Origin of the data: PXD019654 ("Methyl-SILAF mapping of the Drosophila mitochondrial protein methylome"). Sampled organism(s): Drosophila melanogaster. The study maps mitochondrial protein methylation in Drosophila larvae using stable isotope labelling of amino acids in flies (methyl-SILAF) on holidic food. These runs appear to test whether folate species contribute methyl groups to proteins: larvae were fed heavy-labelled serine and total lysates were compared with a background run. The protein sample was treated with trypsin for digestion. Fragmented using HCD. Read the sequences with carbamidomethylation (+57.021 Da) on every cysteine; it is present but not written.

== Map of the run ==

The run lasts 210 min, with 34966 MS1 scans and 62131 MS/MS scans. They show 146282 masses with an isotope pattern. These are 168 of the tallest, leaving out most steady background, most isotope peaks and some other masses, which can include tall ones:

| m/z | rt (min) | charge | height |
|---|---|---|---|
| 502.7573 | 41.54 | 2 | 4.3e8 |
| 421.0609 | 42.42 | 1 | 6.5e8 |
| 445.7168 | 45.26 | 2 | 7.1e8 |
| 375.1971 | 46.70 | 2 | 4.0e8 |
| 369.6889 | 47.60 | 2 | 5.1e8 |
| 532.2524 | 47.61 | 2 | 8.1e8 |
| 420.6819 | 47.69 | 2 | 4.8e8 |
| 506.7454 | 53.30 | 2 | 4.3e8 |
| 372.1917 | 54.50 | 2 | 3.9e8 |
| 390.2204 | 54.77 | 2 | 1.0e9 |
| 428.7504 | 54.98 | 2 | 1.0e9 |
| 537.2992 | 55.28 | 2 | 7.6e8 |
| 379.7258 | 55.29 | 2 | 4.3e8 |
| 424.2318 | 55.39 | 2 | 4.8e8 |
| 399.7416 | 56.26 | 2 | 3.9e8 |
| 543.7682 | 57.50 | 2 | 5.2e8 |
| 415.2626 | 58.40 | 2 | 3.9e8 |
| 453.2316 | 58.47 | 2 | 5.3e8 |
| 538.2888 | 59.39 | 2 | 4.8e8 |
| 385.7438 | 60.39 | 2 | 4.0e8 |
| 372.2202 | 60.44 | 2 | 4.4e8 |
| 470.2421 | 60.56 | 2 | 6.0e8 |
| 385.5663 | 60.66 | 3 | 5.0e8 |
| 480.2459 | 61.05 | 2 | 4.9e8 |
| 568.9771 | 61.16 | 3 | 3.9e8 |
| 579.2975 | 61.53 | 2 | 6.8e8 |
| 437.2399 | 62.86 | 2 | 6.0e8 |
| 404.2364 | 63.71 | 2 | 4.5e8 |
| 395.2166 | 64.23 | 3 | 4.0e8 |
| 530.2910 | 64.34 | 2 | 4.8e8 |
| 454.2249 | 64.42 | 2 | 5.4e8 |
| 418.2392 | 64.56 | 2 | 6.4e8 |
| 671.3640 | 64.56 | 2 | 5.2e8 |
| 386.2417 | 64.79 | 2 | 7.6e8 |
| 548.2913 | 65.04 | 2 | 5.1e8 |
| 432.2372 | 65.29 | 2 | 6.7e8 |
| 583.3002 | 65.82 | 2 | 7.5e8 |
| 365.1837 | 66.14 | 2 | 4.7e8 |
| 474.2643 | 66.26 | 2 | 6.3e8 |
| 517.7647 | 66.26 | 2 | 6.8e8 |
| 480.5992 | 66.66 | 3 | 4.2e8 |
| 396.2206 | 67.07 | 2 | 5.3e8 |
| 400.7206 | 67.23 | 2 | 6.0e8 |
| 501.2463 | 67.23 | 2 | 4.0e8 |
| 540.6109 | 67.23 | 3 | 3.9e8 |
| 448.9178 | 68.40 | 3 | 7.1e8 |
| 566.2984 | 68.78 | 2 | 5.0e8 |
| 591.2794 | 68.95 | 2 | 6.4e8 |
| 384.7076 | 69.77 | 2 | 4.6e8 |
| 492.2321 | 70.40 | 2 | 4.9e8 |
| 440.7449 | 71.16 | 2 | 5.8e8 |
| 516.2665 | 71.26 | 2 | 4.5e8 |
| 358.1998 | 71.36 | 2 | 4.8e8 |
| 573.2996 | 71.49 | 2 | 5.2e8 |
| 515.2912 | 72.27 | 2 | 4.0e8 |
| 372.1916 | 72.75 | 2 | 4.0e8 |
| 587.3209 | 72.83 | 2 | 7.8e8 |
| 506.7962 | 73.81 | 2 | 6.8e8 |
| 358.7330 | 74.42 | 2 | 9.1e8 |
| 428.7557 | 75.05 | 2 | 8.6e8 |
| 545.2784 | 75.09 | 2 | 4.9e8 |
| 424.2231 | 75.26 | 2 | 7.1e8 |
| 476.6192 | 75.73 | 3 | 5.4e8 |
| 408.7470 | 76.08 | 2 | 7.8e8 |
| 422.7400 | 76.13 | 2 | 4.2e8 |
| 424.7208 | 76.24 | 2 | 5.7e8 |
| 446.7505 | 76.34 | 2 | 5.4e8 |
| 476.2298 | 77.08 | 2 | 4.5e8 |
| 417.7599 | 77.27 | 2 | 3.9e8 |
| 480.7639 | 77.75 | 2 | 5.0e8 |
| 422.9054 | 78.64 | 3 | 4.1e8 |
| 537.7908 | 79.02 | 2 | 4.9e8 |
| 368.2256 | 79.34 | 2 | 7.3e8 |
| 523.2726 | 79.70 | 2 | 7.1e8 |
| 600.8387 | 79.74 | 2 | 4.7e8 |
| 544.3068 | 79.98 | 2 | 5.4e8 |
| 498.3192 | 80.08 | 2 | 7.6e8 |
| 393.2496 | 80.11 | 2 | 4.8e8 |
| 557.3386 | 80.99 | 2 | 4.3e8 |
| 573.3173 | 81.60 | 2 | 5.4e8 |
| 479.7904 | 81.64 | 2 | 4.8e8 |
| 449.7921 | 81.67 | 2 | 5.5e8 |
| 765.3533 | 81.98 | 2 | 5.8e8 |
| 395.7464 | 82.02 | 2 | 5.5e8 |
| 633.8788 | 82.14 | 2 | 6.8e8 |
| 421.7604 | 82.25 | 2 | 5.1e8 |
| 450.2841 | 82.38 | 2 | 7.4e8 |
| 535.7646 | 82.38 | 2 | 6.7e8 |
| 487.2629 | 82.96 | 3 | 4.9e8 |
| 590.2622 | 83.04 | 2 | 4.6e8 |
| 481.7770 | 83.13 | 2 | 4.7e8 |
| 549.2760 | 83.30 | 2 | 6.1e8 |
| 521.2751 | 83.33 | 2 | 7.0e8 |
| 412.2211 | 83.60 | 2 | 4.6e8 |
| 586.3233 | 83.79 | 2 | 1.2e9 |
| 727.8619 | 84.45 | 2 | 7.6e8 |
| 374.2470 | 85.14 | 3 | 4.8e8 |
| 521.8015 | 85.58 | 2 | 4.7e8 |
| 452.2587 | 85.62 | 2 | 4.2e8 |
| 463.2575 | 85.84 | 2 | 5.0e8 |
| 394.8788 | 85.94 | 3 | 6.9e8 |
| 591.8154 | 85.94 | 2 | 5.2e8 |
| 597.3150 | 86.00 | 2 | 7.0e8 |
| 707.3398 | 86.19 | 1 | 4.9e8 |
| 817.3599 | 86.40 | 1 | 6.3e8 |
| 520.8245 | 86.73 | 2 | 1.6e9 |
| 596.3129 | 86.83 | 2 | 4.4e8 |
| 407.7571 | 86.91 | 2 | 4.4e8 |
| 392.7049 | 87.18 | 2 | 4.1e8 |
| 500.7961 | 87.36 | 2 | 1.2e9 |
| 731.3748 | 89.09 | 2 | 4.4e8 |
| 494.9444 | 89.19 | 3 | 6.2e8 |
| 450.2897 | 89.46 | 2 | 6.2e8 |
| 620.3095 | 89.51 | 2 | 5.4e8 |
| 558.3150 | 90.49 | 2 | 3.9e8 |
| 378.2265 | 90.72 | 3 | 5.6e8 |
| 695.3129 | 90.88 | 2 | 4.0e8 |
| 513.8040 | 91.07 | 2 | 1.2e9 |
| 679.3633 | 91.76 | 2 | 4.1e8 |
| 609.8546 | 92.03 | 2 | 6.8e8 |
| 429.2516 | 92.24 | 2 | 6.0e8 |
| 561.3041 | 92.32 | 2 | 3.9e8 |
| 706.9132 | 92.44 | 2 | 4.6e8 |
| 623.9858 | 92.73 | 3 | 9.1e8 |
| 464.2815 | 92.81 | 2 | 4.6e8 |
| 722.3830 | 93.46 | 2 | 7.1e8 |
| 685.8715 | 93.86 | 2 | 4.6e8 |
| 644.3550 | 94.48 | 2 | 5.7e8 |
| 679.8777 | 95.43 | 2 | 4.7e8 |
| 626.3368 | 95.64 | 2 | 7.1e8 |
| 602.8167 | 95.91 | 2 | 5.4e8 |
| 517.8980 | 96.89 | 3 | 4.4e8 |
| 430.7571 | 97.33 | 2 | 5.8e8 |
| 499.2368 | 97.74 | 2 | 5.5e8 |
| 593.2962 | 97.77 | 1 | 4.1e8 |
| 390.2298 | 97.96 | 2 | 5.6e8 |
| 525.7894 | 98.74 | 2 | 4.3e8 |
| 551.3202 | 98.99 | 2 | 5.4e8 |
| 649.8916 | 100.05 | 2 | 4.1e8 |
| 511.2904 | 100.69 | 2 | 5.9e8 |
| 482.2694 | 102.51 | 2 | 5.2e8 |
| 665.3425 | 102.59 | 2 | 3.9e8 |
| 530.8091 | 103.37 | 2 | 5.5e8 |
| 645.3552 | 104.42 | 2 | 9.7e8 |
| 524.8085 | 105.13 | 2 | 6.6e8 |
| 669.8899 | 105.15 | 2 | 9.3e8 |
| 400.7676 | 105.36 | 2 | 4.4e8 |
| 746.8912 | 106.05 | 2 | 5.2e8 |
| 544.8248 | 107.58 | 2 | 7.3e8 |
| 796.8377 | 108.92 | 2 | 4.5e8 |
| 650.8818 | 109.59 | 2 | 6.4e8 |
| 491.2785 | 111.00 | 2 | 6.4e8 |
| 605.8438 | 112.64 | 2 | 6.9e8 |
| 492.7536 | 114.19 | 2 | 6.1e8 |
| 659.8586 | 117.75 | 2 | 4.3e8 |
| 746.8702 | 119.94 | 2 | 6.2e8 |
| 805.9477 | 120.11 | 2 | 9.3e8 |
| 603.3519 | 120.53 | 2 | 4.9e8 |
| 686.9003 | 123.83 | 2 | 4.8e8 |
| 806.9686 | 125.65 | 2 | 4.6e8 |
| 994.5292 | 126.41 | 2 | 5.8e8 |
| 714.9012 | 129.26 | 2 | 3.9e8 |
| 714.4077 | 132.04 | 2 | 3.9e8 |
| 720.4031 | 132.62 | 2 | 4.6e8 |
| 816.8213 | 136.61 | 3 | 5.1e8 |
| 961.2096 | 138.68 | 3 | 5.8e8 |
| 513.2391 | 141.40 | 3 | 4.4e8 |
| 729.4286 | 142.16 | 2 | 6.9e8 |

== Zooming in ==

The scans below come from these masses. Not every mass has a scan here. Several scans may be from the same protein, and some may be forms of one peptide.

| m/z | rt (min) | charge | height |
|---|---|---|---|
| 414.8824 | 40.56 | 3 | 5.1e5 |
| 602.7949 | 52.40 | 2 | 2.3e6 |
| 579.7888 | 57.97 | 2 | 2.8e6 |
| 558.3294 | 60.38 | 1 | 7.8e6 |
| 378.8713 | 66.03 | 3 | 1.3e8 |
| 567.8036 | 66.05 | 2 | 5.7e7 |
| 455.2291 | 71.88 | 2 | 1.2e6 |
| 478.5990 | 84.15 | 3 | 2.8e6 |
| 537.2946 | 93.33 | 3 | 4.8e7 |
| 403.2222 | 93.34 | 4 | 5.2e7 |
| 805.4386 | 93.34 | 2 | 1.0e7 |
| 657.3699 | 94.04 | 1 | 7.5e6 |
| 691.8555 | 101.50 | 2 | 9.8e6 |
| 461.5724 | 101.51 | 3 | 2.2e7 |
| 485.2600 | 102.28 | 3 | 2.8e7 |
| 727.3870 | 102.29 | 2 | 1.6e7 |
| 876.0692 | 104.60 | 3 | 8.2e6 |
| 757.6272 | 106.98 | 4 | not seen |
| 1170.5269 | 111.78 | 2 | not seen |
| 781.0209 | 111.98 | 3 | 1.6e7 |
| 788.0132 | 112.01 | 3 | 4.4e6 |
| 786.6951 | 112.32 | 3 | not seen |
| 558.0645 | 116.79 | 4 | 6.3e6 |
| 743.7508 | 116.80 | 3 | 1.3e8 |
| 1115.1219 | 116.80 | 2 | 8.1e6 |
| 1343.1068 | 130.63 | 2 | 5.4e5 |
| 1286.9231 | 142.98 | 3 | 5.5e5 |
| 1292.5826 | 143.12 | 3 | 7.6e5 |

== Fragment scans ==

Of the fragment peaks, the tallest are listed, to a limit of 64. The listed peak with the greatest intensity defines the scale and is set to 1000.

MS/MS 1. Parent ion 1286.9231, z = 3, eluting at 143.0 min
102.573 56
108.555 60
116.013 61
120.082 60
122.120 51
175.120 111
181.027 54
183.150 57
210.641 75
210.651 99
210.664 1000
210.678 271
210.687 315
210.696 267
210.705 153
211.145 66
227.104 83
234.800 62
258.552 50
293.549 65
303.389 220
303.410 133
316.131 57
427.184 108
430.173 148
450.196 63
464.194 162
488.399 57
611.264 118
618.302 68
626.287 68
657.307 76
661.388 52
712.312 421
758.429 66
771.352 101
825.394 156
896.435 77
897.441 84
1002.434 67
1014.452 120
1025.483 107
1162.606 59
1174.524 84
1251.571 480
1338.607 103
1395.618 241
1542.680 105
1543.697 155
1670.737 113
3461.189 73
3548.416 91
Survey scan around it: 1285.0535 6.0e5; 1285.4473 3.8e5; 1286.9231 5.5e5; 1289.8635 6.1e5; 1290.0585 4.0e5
Best candidate: WENPLMGWASSGDPLSNMNVQFGSPEEAITFCER via the M+2 peak
Confidence: fairly confident, 85%
Other contenders: n/a
Source protein: NADH dehydrogenase [ubiquinone] iron-sulfur protein 4, mitochondrial (ND-18, Q9VWI0)
Peak annotations:
m/z 120.082: imm(F)
m/z 175.120: y1
m/z 183.150: internal PL-CO
m/z 211.145: internal PL
m/z 227.104: internal PE
m/z 316.131: b2
m/z 427.184: internal PEEA
m/z 430.173: b3
m/z 464.194: y3
m/z 611.264: y4
m/z 626.287: y10(2+)
m/z 657.307: internal PLSNMN
m/z 712.312: y5
m/z 771.352: b6
m/z 825.394: y6
m/z 896.435: y7
m/z 897.441: y7+i
m/z 1014.452: b8
m/z 1025.483: y8
m/z 1251.571: y10
m/z 1338.607: y11
m/z 1395.618: y12
m/z 1542.680: y13
m/z 1543.697: y28(2+)
m/z 1670.737: y14

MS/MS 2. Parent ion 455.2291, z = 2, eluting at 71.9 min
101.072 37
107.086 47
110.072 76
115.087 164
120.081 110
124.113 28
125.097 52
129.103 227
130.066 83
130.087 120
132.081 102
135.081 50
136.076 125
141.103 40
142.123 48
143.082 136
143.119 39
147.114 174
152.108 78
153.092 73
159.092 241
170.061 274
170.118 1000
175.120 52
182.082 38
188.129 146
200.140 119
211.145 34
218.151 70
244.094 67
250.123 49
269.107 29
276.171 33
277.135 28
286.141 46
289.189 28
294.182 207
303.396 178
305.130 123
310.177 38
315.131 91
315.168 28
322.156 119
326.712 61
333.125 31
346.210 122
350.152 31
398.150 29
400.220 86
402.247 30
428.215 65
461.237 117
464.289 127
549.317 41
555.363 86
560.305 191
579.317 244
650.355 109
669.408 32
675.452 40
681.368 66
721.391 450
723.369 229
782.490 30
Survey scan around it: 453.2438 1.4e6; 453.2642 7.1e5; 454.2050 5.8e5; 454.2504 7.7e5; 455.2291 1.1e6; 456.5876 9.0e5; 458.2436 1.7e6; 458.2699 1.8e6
Best candidate: WYVDGAAK
Confidence: confident, 99%
Other contenders: n/a
Source protein: NADH dehydrogenase [ubiquinone] iron-sulfur protein 4, mitochondrial (ND-18, Q9VWI0)
Peak annotations:
m/z 129.103: y1-H2O
m/z 130.087: y1-NH3
m/z 136.076: imm(Y)
m/z 147.114: y1
m/z 159.092: imm(W)
m/z 200.140: y2-H2O
m/z 218.151: y2
m/z 244.094: internal DGA
m/z 289.189: y3
m/z 315.131: internal DGAA
m/z 322.156: a2
m/z 346.210: y4
m/z 350.152: b2
m/z 461.237: y5
m/z 560.305: y6
m/z 723.369: y7

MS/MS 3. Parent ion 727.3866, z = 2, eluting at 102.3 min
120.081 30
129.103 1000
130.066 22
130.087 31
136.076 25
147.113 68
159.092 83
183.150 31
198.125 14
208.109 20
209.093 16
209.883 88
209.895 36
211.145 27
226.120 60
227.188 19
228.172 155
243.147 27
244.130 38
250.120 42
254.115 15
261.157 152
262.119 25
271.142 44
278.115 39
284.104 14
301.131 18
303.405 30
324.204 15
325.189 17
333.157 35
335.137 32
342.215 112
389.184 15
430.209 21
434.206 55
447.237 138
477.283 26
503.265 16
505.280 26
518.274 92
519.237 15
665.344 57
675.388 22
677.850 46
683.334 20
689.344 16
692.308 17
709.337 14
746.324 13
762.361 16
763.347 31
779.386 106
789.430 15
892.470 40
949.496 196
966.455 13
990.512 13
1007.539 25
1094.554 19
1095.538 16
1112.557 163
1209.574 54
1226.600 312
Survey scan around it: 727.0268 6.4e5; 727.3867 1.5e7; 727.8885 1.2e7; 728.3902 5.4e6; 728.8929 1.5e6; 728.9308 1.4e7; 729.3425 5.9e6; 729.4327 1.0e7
Best candidate: VKNYGINFAWNK
Confidence: confident, 99%
Other contenders: n/a
Source protein: NADH dehydrogenase [ubiquinone] iron-sulfur protein 4, mitochondrial (ND-18, Q9VWI0)
Peak annotations:
m/z 120.081: imm(F)
m/z 129.103: y1-H2O
m/z 130.087: y1-NH3
m/z 136.076: imm(Y)
m/z 147.113: y1
m/z 159.092: imm(W)
m/z 211.145: b2-NH3
m/z 228.172: b2
m/z 243.147: y2-H2O
m/z 244.130: y2-NH3
m/z 250.120: internal NY-CO
m/z 261.157: y2
m/z 262.119: internal NF
m/z 278.115: internal NY
m/z 301.131: internal WN
m/z 324.204: b3-H2O
m/z 325.189: b3-NH3
m/z 333.157: internal NFA
m/z 335.137: internal NYG
m/z 342.215: b3
m/z 430.209: y3-NH3
m/z 447.237: y3
m/z 477.283: a4
m/z 505.280: b4
m/z 518.274: y4
m/z 519.237: internal NFAW
m/z 665.344: y5
m/z 675.388: b6
m/z 677.850: y11(2+)
m/z 762.361: y6-NH3
m/z 779.386: y6
m/z 789.430: b7
m/z 892.470: y7
m/z 949.496: y8
m/z 990.512: b9-NH3
m/z 1007.539: b9
m/z 1095.538: y9-NH3
m/z 1112.557: y9
m/z 1209.574: y10-NH3
m/z 1226.600: y10

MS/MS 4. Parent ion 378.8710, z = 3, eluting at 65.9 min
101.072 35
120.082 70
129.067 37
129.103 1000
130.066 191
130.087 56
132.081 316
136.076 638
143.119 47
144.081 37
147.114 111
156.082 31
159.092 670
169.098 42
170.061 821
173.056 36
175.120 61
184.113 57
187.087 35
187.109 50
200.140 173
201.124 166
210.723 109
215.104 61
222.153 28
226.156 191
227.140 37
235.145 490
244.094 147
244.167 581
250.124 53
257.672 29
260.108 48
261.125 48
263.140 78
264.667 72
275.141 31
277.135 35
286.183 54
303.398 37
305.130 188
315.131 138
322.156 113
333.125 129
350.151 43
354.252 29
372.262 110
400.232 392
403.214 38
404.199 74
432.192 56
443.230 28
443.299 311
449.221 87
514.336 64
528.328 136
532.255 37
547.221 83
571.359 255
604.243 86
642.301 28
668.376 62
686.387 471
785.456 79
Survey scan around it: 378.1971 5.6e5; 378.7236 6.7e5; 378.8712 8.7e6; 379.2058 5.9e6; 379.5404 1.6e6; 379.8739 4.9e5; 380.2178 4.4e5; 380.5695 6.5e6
Compared with scan 2, the neutral mass is about 225.15 Da heavier. The peaks in common include scan 2's b2 and y1. Shifted by that mass: scan 2's y2 to 443.299 (y4 here), y3 to 514.336 (y5 here), y4 to 571.359 (y6 here), y5 to 686.387 (y7 here), y6 to 785.456 (y8 here).
Best candidate: WYVDGAAKPK
Confidence: confident, 99%
Other contenders: n/a
Source protein: NADH dehydrogenase [ubiquinone] iron-sulfur protein 4, mitochondrial (ND-18, Q9VWI0)
Peak annotations:
m/z 129.103: y1-H2O
m/z 130.087: y1-NH3
m/z 136.076: imm(Y)
m/z 147.114: y1
m/z 159.092: imm(W)
m/z 222.153: y4(2+)
m/z 226.156: y2-H2O
m/z 227.140: y2-NH3
m/z 244.094: internal DGA
m/z 244.167: y2
m/z 257.672: y5(2+)
m/z 286.183: y6(2+)
m/z 315.131: internal DGAA
m/z 322.156: a2
m/z 350.151: b2
m/z 354.252: y3-H2O
m/z 372.262: y3
m/z 443.299: y4
m/z 449.221: b3
m/z 514.336: y5
m/z 571.359: y6
m/z 668.376: y7-H2O
m/z 686.387: y7
m/z 785.456: y8

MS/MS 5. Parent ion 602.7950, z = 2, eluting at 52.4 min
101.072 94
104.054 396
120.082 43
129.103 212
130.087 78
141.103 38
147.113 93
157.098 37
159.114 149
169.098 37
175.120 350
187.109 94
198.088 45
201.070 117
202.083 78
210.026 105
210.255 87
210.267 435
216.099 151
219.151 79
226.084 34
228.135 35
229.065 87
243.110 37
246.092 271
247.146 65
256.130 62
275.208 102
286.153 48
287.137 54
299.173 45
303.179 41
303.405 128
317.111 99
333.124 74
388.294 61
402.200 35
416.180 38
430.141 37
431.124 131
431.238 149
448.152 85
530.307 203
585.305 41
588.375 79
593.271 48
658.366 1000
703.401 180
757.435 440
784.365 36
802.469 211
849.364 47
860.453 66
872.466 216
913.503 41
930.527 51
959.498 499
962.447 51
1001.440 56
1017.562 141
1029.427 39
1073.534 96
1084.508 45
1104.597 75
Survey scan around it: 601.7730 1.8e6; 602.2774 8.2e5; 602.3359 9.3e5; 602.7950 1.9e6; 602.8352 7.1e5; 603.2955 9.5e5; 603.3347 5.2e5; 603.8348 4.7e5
Best candidate: MNSDVGAVQQR
Confidence: confident, 99%
Other contenders: n/a
Source protein: LD25952p (Acbp7, Q9VQI6)
Peak annotations:
m/z 101.072: imm(Q)
m/z 104.054: imm(M)
m/z 129.103: internal VG-CO
m/z 157.098: internal VG
m/z 175.120: y1
m/z 202.083: internal NS
m/z 228.135: internal VQ
m/z 229.065: b2-NH3
m/z 246.092: b2
m/z 286.153: y2-NH3
m/z 299.173: internal AVQ
m/z 303.179: y2
m/z 317.111: internal NSD
m/z 333.124: b3
m/z 416.180: internal NSDV
m/z 430.141: b4-H2O
m/z 431.124: b4-NH3
m/z 431.238: y3
m/z 448.152: b4
m/z 530.307: y4
m/z 658.366: y6
m/z 757.435: y7
m/z 872.466: y8
m/z 959.498: y9
m/z 1073.534: y10

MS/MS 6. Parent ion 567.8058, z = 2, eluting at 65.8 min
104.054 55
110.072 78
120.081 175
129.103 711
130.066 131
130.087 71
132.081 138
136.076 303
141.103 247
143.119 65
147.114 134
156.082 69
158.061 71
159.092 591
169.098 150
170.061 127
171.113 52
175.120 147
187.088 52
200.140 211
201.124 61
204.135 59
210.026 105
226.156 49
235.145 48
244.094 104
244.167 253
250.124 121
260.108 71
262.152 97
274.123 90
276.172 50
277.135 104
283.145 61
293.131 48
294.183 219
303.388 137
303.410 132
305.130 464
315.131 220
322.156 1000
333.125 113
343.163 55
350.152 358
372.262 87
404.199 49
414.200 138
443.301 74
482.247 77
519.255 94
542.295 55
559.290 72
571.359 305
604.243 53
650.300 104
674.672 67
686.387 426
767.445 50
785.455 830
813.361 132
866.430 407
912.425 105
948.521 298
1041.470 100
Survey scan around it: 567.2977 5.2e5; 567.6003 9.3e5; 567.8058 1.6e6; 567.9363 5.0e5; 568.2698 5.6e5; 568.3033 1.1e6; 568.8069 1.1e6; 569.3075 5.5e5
The same neutral mass as scan 4, at another charge and at about the same time. The peaks in common include scan 4's b2, y1, y2, y3, y4, y6, y7 and y8.
Best candidate: WYVDGAAKPK
Confidence: confident, 99%
Other contenders: n/a
Source protein: NADH dehydrogenase [ubiquinone] iron-sulfur protein 4, mitochondrial (ND-18, Q9VWI0)
Peak annotations:
m/z 129.103: y1-H2O
m/z 130.087: y1-NH3
m/z 136.076: imm(Y)
m/z 147.114: y1
m/z 159.092: imm(W)
m/z 200.140: internal AK
m/z 226.156: y2-H2O
m/z 244.094: internal DGA
m/z 244.167: y2
m/z 315.131: internal DGAA
m/z 322.156: a2
m/z 343.163: internal VDGA
m/z 350.152: b2
m/z 372.262: y3
m/z 443.301: y4
m/z 559.290: precursor-NH3(2+)
m/z 571.359: y6
m/z 686.387: y7
m/z 767.445: y8-H2O
m/z 785.455: y8
m/z 948.521: y9
Probably co-isolated: LSDSEKEVYMQESR (3+, m/z 567.60): y1 175.120, b2 201.124, y2 262.152, y4 519.255, y5 650.300, y6 813.361, y7 912.425, y8 1041.470

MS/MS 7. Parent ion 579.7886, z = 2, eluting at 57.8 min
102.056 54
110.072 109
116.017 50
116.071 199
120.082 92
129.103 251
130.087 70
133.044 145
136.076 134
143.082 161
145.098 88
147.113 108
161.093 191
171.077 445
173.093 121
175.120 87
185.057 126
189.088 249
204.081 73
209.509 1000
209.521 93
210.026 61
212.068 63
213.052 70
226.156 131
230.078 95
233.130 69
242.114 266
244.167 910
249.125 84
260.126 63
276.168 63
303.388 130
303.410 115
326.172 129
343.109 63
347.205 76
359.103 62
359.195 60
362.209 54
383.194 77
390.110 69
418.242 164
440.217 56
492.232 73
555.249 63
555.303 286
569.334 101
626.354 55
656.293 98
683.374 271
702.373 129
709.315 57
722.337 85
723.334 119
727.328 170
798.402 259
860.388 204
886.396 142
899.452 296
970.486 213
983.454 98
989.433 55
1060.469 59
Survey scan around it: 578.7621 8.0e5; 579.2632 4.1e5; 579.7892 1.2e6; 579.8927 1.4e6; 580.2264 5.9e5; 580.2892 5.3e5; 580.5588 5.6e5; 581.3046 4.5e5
Best candidate: STATDGGPLDPK
Confidence: confident, 99%
Other contenders: n/a
Source protein: NADH dehydrogenase [ubiquinone] iron-sulfur protein 4, mitochondrial (ND-18, Q9VWI0)
Peak annotations:
m/z 129.103: y1-H2O
m/z 130.087: y1-NH3
m/z 147.113: y1
m/z 161.093: a2
m/z 171.077: b2-H2O
m/z 189.088: b2
m/z 226.156: y2-H2O
m/z 230.078: internal DGG
m/z 242.114: b3-H2O
m/z 244.167: y2
m/z 260.126: b3
m/z 326.172: internal PLD
m/z 359.195: y3
m/z 383.194: internal GPLD
m/z 569.334: y5
m/z 626.354: y6
m/z 683.374: y7
m/z 798.402: y8
m/z 899.452: y9
m/z 970.486: y10

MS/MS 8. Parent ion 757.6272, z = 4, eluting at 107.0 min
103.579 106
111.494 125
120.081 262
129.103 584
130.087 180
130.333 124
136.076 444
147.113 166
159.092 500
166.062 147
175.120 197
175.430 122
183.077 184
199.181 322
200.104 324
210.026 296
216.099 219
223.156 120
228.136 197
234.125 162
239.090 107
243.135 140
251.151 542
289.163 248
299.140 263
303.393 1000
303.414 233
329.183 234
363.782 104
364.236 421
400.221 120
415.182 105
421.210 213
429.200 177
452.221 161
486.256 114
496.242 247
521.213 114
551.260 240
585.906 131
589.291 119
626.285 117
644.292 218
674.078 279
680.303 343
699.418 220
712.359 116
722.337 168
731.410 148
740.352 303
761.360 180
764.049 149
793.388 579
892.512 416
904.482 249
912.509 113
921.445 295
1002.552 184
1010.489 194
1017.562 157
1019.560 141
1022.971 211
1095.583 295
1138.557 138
Best candidate: IHIPPKNAMQSGTDNVNTWQIEFDNR via the M+2 peak
Confidence: fairly confident, 85%
Other contenders: n/a
Source protein: NADH dehydrogenase [ubiquinone] iron-sulfur protein 4, mitochondrial (ND-18, Q9VWI0)
Peak annotations:
m/z 120.081: imm(F)
m/z 159.092: imm(W)
m/z 175.120: y1
m/z 223.156: a2
m/z 251.151: b2
m/z 289.163: y2
m/z 364.236: b3
m/z 452.221: y7-H2O(2+)
m/z 551.260: y4
m/z 680.303: y5
m/z 793.388: y6
m/z 921.445: y7
m/z 1002.552: b9

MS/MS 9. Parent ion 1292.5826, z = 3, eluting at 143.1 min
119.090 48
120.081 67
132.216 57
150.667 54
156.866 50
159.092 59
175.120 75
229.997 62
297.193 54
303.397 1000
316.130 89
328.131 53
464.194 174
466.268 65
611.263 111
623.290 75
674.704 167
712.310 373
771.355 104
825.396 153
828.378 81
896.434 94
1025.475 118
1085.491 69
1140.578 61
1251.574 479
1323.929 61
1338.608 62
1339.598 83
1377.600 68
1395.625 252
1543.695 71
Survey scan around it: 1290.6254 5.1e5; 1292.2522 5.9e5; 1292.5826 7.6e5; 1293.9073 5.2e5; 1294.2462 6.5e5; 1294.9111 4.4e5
Best candidate: WENPLMGWASSGDPLSNM(ox)NVQFGSPEEAITFCER via the M+3 peak
Confidence: leaning, 80%
Other contenders: n/a
Source protein: NADH dehydrogenase [ubiquinone] iron-sulfur protein 4, mitochondrial (ND-18, Q9VWI0), if the peptide is right
Peak annotations:
m/z 120.081: imm(F)
m/z 159.092: imm(W)
m/z 175.120: y1
m/z 316.130: b2
m/z 464.194: y3
m/z 611.263: y4
m/z 623.290: b5-NH3
m/z 712.310: y5
m/z 771.355: b6
m/z 825.396: y6
m/z 828.378: b7
m/z 896.434: y7
m/z 1025.475: y8
m/z 1085.491: b9
m/z 1251.574: y10
m/z 1338.608: y11
m/z 1395.625: y12

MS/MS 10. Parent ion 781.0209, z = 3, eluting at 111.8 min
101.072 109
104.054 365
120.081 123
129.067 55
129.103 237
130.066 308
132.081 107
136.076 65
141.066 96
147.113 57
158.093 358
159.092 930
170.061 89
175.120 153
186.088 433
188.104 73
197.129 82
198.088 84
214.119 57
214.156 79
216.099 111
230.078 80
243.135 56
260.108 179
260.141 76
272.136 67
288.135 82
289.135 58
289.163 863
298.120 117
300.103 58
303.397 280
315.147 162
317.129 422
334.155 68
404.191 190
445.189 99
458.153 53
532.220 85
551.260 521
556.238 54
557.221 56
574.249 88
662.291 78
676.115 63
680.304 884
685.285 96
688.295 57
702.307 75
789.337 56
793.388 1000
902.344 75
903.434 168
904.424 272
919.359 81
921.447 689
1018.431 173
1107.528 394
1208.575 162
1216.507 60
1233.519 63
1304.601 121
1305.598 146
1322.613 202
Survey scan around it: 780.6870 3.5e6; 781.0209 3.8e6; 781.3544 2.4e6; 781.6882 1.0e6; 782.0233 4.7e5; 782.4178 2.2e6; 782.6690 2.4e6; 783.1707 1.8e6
Best candidate: NAMQSGTDNVNTWQIEFDNR via the M+1 peak
Confidence: confident, 99%
Other contenders: n/a
Source protein: NADH dehydrogenase [ubiquinone] iron-sulfur protein 4, mitochondrial (ND-18, Q9VWI0)
Peak annotations:
m/z 101.072: imm(Q)
m/z 104.054: imm(M)
m/z 120.081: imm(F)
m/z 158.093: a2
m/z 159.092: imm(W)
m/z 175.120: y1
m/z 186.088: b2
m/z 188.104: internal QS-CO
m/z 198.088: internal QS-H2O
m/z 214.119: internal NV
m/z 216.099: internal QS
m/z 230.078: internal DN
m/z 243.135: internal IE
m/z 260.108: internal MQ
m/z 260.141: internal TW-CO
m/z 272.136: y2-NH3
m/z 288.135: internal TW
m/z 289.135: a3
m/z 289.163: y2
m/z 300.103: b3-NH3
m/z 315.147: internal WQ
m/z 317.129: b3
m/z 404.191: y3
m/z 445.189: b4
m/z 532.220: b5
m/z 551.260: y4
m/z 662.291: y5-H2O
m/z 680.304: y5
m/z 793.388: y6
m/z 902.344: b9-NH3
m/z 903.434: y7-H2O
m/z 904.424: y7-NH3
m/z 919.359: b9
m/z 921.447: y7
m/z 1018.431: b10
m/z 1107.528: y8
m/z 1208.575: y9
m/z 1233.519: b12
m/z 1304.601: y10-H2O
m/z 1305.598: y10-NH3
m/z 1322.613: y10

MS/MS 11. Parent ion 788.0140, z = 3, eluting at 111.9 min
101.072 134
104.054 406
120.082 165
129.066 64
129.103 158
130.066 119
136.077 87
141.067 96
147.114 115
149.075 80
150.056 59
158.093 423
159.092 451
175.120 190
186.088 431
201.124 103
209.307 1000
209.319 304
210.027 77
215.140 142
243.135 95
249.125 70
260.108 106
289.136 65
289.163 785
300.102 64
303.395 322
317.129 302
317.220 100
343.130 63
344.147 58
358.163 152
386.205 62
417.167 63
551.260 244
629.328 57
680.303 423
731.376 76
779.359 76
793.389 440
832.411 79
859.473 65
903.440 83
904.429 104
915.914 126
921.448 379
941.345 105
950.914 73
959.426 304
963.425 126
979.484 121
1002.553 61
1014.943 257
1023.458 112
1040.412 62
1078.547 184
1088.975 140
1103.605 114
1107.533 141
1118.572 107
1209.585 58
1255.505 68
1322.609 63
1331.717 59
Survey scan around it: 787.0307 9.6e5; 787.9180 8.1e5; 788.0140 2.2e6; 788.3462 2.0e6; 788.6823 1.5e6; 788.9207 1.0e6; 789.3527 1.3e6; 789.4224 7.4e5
Best candidate: NAMQSGTDNVNTWQIEFDNR with a sodium ion in place of a proton (+21.982 Da) (unlocalised)
Confidence: fairly confident, 90%
Other contenders: n/a
Source protein: NADH dehydrogenase [ubiquinone] iron-sulfur protein 4, mitochondrial (ND-18, Q9VWI0)
Peak annotations:
m/z 101.072: imm(Q)
m/z 104.054: imm(M)
m/z 120.082: imm(F)
m/z 158.093: a2
m/z 159.092: imm(W)
m/z 175.120: y1
m/z 186.088: b2
m/z 215.140: internal IE-CO
m/z 243.135: internal IE
m/z 260.108: internal MQ
m/z 289.136: a3
m/z 289.163: y2
m/z 300.102: b3-NH3
m/z 317.129: b3
m/z 551.260: y4
m/z 680.303: y5
m/z 793.389: y6
m/z 903.440: y7-H2O
m/z 915.914: y15(2+)
m/z 921.448: y7
m/z 941.345: b9
m/z 950.914: y16-NH3(2+)
m/z 959.426: y16(2+)
m/z 1014.943: y17-NH3(2+)
m/z 1023.458: y17(2+)
m/z 1040.412: b10
m/z 1088.975: y18(2+)
m/z 1107.533: y8
m/z 1255.505: b12
m/z 1322.609: y10

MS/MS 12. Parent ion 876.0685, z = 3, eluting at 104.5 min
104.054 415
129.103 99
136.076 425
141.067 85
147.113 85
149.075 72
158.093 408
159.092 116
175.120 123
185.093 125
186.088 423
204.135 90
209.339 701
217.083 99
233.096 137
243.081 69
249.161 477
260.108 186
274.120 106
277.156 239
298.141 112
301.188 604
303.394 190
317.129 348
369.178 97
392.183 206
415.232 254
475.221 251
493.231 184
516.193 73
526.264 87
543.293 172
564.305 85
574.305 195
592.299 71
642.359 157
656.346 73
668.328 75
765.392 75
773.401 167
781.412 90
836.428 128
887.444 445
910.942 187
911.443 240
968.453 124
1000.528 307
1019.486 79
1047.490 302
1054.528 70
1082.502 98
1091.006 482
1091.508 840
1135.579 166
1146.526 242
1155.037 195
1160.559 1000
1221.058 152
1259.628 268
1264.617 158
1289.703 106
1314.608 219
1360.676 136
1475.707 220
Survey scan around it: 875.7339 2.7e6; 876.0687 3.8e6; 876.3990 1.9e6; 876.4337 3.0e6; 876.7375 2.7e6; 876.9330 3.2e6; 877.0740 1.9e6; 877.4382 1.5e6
Best candidate: NAMQSGTDNVNTWQIEFDNRER via the M+1 peak
Confidence: fairly confident, 90%
Other contenders: n/a
Source protein: NADH dehydrogenase [ubiquinone] iron-sulfur protein 4, mitochondrial (ND-18, Q9VWI0)
Peak annotations:
m/z 104.054: imm(M)
m/z 158.093: a2
m/z 159.092: imm(W)
m/z 175.120: y1
m/z 186.088: b2
m/z 317.129: b3
m/z 574.305: y4
m/z 910.942: y14(2+)
m/z 911.443: y14(2+)+i
m/z 968.453: y15(2+)
m/z 1047.490: y17(2+)
m/z 1082.502: y18-NH3(2+)
m/z 1091.006: y18(2+)
m/z 1091.508: y18(2+)+i
m/z 1146.526: y19-NH3(2+)
m/z 1155.037: y19(2+)
m/z 1475.707: y11-H2O

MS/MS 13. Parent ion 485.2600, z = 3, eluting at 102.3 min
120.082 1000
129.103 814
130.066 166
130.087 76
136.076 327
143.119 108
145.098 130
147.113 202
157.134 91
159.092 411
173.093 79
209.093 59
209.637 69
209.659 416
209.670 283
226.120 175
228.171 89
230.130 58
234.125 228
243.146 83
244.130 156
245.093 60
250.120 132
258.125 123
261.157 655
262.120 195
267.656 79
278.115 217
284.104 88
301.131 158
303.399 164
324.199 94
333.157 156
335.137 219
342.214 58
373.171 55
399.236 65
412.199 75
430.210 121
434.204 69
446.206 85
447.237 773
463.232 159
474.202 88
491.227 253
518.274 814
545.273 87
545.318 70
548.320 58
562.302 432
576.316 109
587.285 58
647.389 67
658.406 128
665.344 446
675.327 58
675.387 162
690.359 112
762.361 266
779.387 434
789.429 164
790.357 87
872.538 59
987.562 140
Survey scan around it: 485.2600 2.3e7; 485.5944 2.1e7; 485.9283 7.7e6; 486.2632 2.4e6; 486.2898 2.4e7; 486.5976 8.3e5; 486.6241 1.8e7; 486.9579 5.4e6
The same neutral mass as scan 3, in a different charge state and at about the same time. The peaks in common include that scan's b6, b7, y1, y2, y3, y4, y5 and y6.
Best candidate: VKNYGINFAWNK
Confidence: confident, 98%
Other contenders: n/a
Source protein: NADH dehydrogenase [ubiquinone] iron-sulfur protein 4, mitochondrial (ND-18, Q9VWI0)
Peak annotations:
m/z 120.082: imm(F)
m/z 129.103: y1-H2O
m/z 130.087: y1-NH3
m/z 136.076: imm(Y)
m/z 147.113: y1
m/z 159.092: imm(W)
m/z 228.171: b2
m/z 230.130: internal AW-CO
m/z 234.125: internal NF-CO
m/z 243.146: y2-H2O
m/z 244.130: y2-NH3
m/z 250.120: internal NY-CO
m/z 258.125: internal AW
m/z 261.157: y2
m/z 262.120: internal NF
m/z 278.115: internal NY
m/z 301.131: internal WN
m/z 333.157: internal NFA
m/z 335.137: internal NYG
m/z 342.214: b3
m/z 430.210: y3-NH3
m/z 447.237: y3
m/z 463.232: internal KNYG
m/z 518.274: y4
m/z 545.273: b5-NH3
m/z 562.302: b5
m/z 647.389: a6
m/z 665.344: y5
m/z 675.387: b6
m/z 762.361: y6-NH3
m/z 779.387: y6
m/z 789.429: b7

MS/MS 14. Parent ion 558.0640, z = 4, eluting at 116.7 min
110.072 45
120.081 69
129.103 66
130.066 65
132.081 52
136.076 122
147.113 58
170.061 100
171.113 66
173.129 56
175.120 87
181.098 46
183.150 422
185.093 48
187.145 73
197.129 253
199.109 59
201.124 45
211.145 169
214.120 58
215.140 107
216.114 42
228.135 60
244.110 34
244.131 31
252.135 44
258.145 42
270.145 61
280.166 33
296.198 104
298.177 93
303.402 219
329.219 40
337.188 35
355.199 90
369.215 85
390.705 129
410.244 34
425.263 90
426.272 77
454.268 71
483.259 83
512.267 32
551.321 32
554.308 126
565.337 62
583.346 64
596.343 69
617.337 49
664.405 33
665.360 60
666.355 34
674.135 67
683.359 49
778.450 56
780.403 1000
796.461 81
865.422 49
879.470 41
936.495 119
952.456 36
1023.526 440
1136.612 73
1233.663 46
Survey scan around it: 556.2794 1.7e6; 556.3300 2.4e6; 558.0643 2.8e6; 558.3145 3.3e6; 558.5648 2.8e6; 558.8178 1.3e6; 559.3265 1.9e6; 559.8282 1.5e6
Best candidate: ITVPTAVNLSPISGVPEEHIR
Confidence: confident, 99%
Other contenders: n/a
Source protein: NADH dehydrogenase [ubiquinone] iron-sulfur protein 4, mitochondrial (ND-18, Q9VWI0)
Peak annotations:
m/z 110.072: imm(H)
m/z 171.113: internal AV
m/z 173.129: internal TV-CO
m/z 175.120: y1
m/z 181.098: internal PT-H2O
m/z 183.150: internal PI-CO
m/z 185.093: internal SP
m/z 187.145: a2
m/z 197.129: b2-H2O
m/z 199.109: internal PT
m/z 201.124: internal TV
m/z 211.145: internal PI
m/z 214.120: internal VN
m/z 215.140: b2
m/z 228.135: internal NL
m/z 244.131: internal SGV
m/z 252.135: internal PTA-H2O
m/z 258.145: internal ISG
m/z 270.145: internal PTA
m/z 280.166: internal TVP-H2O
m/z 296.198: b3-H2O
m/z 298.177: internal TVP
m/z 355.199: internal PISG
m/z 369.215: internal VPTA
m/z 390.705: y6(2+)
m/z 425.263: y3
m/z 454.268: internal PISGV
m/z 483.259: internal PTAVN
m/z 512.267: y9(2+)
m/z 551.321: internal PISGVP
m/z 554.308: y4
m/z 565.337: b6-H2O
m/z 583.346: b6
m/z 596.343: internal PTAVNL
m/z 617.337: y11(2+)
m/z 664.405: b7-H2O
m/z 778.450: b8-H2O
m/z 780.403: y6
m/z 796.461: b8
m/z 879.470: y7
m/z 936.495: y8
m/z 1023.526: y9
m/z 1136.612: y10
m/z 1233.663: y11

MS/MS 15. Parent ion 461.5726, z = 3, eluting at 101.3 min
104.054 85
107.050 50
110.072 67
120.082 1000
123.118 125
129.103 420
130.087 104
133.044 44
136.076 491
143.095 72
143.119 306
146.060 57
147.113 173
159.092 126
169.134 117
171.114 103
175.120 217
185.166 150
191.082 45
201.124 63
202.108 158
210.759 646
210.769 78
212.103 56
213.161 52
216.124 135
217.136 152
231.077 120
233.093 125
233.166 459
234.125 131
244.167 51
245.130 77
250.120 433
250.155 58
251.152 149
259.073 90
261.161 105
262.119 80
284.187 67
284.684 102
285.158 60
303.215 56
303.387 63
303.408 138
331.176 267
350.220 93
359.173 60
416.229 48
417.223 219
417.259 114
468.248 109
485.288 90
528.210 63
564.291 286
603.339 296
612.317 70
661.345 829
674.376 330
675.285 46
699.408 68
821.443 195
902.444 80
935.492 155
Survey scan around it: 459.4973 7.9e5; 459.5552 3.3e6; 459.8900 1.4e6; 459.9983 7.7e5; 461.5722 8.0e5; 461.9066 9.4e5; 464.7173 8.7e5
Best candidate: NYGINFAWNKR
Confidence: confident, 99%
Other contenders: n/a
Source protein: NADH dehydrogenase [ubiquinone] iron-sulfur protein 4, mitochondrial (ND-18, Q9VWI0)
Peak annotations:
m/z 120.082: imm(F)
m/z 136.076: imm(Y)
m/z 159.092: imm(W)
m/z 175.120: y1
m/z 250.120: a2
m/z 285.158: internal GIN
m/z 303.215: y2
m/z 417.259: y3
m/z 468.248: y7(2+)
m/z 603.339: y4
m/z 674.376: y5
m/z 821.443: y6
m/z 935.492: y7

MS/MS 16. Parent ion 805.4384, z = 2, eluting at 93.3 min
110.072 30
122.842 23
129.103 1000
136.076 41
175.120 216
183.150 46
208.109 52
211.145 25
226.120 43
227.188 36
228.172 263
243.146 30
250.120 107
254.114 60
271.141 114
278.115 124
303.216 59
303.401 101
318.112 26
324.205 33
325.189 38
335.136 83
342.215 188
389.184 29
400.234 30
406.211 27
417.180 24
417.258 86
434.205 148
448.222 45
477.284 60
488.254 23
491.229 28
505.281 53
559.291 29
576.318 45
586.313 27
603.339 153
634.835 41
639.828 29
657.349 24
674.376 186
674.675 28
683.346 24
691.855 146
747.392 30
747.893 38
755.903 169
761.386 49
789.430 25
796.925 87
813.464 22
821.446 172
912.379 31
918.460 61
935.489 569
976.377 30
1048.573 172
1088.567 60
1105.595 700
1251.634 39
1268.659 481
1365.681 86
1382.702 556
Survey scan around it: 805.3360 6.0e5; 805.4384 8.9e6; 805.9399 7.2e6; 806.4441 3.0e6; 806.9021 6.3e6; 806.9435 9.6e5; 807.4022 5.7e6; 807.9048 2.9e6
Compared with scan 3, this peptide measures about 156.10 Da heavier. Shared peaks include scan 3's b2, b3, b4 and b7. Moved by the same mass: scan 3's y1 to 303.216 (y2 here), y2 to 417.258 (y3 here), y3 to 603.339 (y4 here), y4 to 674.376 (y5 here), y5 to 821.446 (y6 here).
Best candidate: VKNYGINFAWNKR
Confidence: confident, 99%
Other contenders: n/a
Source protein: NADH dehydrogenase [ubiquinone] iron-sulfur protein 4, mitochondrial (ND-18, Q9VWI0)
Peak annotations:
m/z 136.076: imm(Y)
m/z 175.120: y1
m/z 211.145: b2-NH3
m/z 228.172: b2
m/z 243.146: internal KN
m/z 250.120: internal NY-CO
m/z 278.115: internal NY
m/z 303.216: y2
m/z 324.205: b3-H2O
m/z 325.189: b3-NH3
m/z 335.136: internal NYG
m/z 342.215: b3
m/z 400.234: y3-NH3
m/z 406.211: internal KNY
m/z 417.258: y3
m/z 448.222: internal NYGI
m/z 477.284: a4
m/z 488.254: b4-NH3
m/z 505.281: b4
m/z 586.313: y4-NH3
m/z 603.339: y4
m/z 634.835: y10(2+)
m/z 657.349: y5-NH3
m/z 674.376: y5
m/z 683.346: y11-NH3(2+)
m/z 691.855: y11(2+)
m/z 747.392: y12-NH3(2+)
m/z 747.893: y12-NH3(2+)+i
m/z 755.903: y12(2+)
m/z 789.430: b7
m/z 796.925: precursor-NH3(2+)
m/z 821.446: y6
m/z 918.460: y7-NH3
m/z 935.489: y7
m/z 1048.573: y8
m/z 1088.567: y9-NH3
m/z 1105.595: y9
m/z 1251.634: y10-NH3
m/z 1268.659: y10
m/z 1365.681: y11-NH3
m/z 1382.702: y11

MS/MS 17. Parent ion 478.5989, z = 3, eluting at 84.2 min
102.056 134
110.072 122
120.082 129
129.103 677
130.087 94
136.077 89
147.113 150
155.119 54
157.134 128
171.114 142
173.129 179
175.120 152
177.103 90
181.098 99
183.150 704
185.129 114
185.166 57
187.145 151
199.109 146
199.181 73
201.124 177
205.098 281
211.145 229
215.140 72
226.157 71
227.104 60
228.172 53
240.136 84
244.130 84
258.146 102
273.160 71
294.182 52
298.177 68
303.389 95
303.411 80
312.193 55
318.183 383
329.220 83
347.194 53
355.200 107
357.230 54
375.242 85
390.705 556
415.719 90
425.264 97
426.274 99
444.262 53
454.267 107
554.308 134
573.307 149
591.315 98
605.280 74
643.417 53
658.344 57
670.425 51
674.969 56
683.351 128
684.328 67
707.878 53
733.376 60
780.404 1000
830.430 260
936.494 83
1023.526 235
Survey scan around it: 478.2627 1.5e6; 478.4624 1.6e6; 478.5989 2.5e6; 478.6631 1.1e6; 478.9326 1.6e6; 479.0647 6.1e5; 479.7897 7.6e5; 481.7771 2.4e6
Against scan 14, this peptide measures about 795.45 Da lighter. Recurring here: that scan's y1, y3, y4, y6, y6(2+), y8 and y9.
Best candidate: LSPISGVPEEHIR
Confidence: confident, 99%
Other contenders: n/a
Source protein: NADH dehydrogenase [ubiquinone] iron-sulfur protein 4, mitochondrial (ND-18, Q9VWI0)
Peak annotations:
m/z 102.056: imm(E)
m/z 110.072: imm(H)
m/z 173.129: a2
m/z 175.120: y1
m/z 201.124: b2
m/z 240.136: internal ISG-H2O
m/z 244.130: internal SGV
m/z 258.146: internal ISG
m/z 298.177: b3
m/z 355.200: internal PISG
m/z 390.705: y6(2+)
m/z 425.264: y3
m/z 454.267: internal PISGV
m/z 554.308: y4
m/z 683.351: y5
m/z 780.404: y6
m/z 936.494: y8
m/z 1023.526: y9

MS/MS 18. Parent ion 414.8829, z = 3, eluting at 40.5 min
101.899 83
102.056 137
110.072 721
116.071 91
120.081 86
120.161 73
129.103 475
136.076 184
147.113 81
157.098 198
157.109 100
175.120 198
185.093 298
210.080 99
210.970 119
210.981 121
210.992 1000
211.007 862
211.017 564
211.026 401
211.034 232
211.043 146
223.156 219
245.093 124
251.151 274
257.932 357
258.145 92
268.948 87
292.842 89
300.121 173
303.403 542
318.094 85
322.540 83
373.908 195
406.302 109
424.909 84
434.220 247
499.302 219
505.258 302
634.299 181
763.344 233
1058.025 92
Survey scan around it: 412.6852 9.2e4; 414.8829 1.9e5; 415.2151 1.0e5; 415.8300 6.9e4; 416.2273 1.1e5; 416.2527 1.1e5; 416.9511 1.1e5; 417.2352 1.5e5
Best candidate: HLTKEEAMQR
Confidence: fairly confident, 95%
Other contenders: n/a
Source protein: LD25952p (Acbp7, Q9VQI6)
Peak annotations:
m/z 102.056: imm(E)
m/z 110.072: imm(H)
m/z 157.109: y1-H2O
m/z 175.120: y1
m/z 223.156: a2
m/z 251.151: b2
m/z 434.220: y3
m/z 505.258: y4
m/z 634.299: y5
m/z 763.344: y6

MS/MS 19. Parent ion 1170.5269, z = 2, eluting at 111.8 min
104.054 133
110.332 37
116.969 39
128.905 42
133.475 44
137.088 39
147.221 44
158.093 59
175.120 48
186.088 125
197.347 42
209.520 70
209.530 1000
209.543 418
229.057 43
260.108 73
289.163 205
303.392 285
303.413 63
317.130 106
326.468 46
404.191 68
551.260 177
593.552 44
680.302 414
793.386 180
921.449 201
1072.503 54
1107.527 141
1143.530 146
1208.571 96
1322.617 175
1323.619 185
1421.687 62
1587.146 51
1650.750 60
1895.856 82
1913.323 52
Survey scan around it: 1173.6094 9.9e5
Compared with scan 11, this peptide measures about 21.98 Da lighter. The peaks in common include that scan's y1, y2, y4, y5, y6, y7, y8 and y10.
Best candidate: NAMQSGTDNVNTWQIEFDNR
Confidence: confident, 99%
Other contenders: n/a
Source protein: NADH dehydrogenase [ubiquinone] iron-sulfur protein 4, mitochondrial (ND-18, Q9VWI0)
Peak annotations:
m/z 104.054: imm(M)
m/z 158.093: a2
m/z 175.120: y1
m/z 186.088: b2
m/z 260.108: internal MQ
m/z 289.163: y2
m/z 317.130: b3
m/z 404.191: y3
m/z 551.260: y4
m/z 680.302: y5
m/z 793.386: y6
m/z 921.449: y7
m/z 1107.527: y8
m/z 1208.571: y9
m/z 1322.617: y10
m/z 1323.619: y10+i
m/z 1421.687: y11
m/z 1650.750: y13
m/z 1895.856: y16

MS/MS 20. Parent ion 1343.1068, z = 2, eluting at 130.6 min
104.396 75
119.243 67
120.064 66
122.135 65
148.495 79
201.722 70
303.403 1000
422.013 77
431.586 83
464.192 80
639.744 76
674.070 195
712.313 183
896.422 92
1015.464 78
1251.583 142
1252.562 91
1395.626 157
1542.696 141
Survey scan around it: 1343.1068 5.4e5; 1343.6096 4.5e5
Best candidate: SGDPLSNMNVQFGSPEEAITFCER
Confidence: fairly confident, 90%
Other contenders: n/a
Source protein: NADH dehydrogenase [ubiquinone] iron-sulfur protein 4, mitochondrial (ND-18, Q9VWI0)
Peak annotations:
m/z 464.192: y3
m/z 712.313: y5
m/z 896.422: y7
m/z 1015.464: b10
m/z 1251.583: y10
m/z 1395.626: y12
m/z 1542.696: y13

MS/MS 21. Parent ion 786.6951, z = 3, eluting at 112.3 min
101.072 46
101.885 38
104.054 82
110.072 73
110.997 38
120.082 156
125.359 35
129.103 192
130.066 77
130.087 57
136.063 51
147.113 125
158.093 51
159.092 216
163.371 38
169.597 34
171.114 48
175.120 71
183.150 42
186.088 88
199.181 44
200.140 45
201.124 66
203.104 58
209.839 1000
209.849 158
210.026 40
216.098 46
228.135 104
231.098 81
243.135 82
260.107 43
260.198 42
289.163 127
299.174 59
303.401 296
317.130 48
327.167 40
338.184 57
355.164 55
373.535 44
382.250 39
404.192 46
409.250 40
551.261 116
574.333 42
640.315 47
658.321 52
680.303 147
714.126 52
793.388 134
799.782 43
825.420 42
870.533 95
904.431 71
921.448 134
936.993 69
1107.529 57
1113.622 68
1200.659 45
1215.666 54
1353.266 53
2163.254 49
Best candidate: NAM(ox)QSGTDNVNTWQIEFDNR via the M+2 peak
Confidence: leaning, 65%
Other contenders: NAMQSGTDNVNTW(ox)QIEFDNR via the M+2 peak (doubtful, 15%)
Too few site-determining ions to place the modification firmly.
Source protein: NADH dehydrogenase [ubiquinone] iron-sulfur protein 4, mitochondrial (ND-18, Q9VWI0), if the peptide is right
Peak annotations (best match):
m/z 101.072: imm(Q)
m/z 104.054: imm(M)
m/z 120.082: imm(F)
m/z 158.093: a2
m/z 159.092: imm(W)
m/z 175.120: y1
m/z 186.088: b2
m/z 289.163: y2
m/z 404.192: y3
m/z 551.261: y4
m/z 680.303: y5
m/z 793.388: y6
m/z 921.448: y7
m/z 1107.529: y8

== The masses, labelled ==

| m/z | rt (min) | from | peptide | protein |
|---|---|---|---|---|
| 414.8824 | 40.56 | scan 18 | HLTKEEAMQR | Acbp7 |
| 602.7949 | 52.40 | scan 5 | MNSDVGAVQQR | Acbp7 |
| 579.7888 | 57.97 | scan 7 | STATDGGPLDPK | ND-18 |
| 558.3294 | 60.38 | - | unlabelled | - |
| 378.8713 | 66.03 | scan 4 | WYVDGAAKPK | ND-18 |
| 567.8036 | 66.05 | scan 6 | WYVDGAAKPK | ND-18 |
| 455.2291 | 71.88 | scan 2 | WYVDGAAK | ND-18 |
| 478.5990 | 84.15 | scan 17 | LSPISGVPEEHIR | ND-18 |
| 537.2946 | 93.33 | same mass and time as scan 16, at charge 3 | VKNYGINFAWNKR | ND-18 |
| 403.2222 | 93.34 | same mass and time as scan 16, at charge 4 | VKNYGINFAWNKR | ND-18 |
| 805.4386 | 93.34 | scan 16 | VKNYGINFAWNKR | ND-18 |
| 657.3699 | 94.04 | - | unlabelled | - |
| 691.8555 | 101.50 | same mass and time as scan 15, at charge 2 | NYGINFAWNKR | ND-18 |
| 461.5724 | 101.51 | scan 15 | NYGINFAWNKR | ND-18 |
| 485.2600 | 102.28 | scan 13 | VKNYGINFAWNK | ND-18 |
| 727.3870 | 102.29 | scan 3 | VKNYGINFAWNK | ND-18 |
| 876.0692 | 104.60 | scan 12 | NAMQSGTDNVNTWQIEFDNRER via the M+1 peak | ND-18 |
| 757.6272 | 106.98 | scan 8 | IHIPPKNAMQSGTDNVNTWQIEFDNR via the M+2 peak | ND-18 |
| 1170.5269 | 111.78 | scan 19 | NAMQSGTDNVNTWQIEFDNR | ND-18 |
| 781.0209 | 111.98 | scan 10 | NAMQSGTDNVNTWQIEFDNR via the M+1 peak | ND-18 |
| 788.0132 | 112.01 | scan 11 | NAMQSGTDNVNTWQIEFDNR, carrying a sodium ion in place of a proton (+21.982 Da) at an undetermined site | ND-18 |
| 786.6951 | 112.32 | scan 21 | NAM(ox)QSGTDNVNTWQIEFDNR via the M+2 peak (uncertain) | ND-18, if the peptide is right |
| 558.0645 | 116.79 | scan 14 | ITVPTAVNLSPISGVPEEHIR | ND-18 |
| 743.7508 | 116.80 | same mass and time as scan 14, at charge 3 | ITVPTAVNLSPISGVPEEHIR | ND-18 |
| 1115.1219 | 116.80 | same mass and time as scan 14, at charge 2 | ITVPTAVNLSPISGVPEEHIR | ND-18 |
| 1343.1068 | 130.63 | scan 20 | SGDPLSNMNVQFGSPEEAITFCER | ND-18 |
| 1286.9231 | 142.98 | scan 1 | WENPLMGWASSGDPLSNMNVQFGSPEEAITFCER via the M+2 peak | ND-18 |
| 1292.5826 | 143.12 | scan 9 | WENPLMGWASSGDPLSNM(ox)NVQFGSPEEAITFCER via the M+3 peak (uncertain) | ND-18, if the peptide is right |

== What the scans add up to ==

- Scans 1, 2, 3, 4, 6, 7, 8, 10, 11, 12, 13, 14, 15, 16, 17, 19 and 20: 13 peptides of NADH dehydrogenase [ubiquinone] iron-sulfur protein 4, mitochondrial (ND-18, Q9VWI0). These scans cover residues 30-41, 60-80, 86-147, 152-161 and 165-177 of its 183 residues. Scans 9 and 21 may belong here too.
- Scans 5 and 18: 2 peptides of LD25952p (Acbp7, Q9VQI6). These scans cover residues 71-80 and 247-257 of its 324 residues.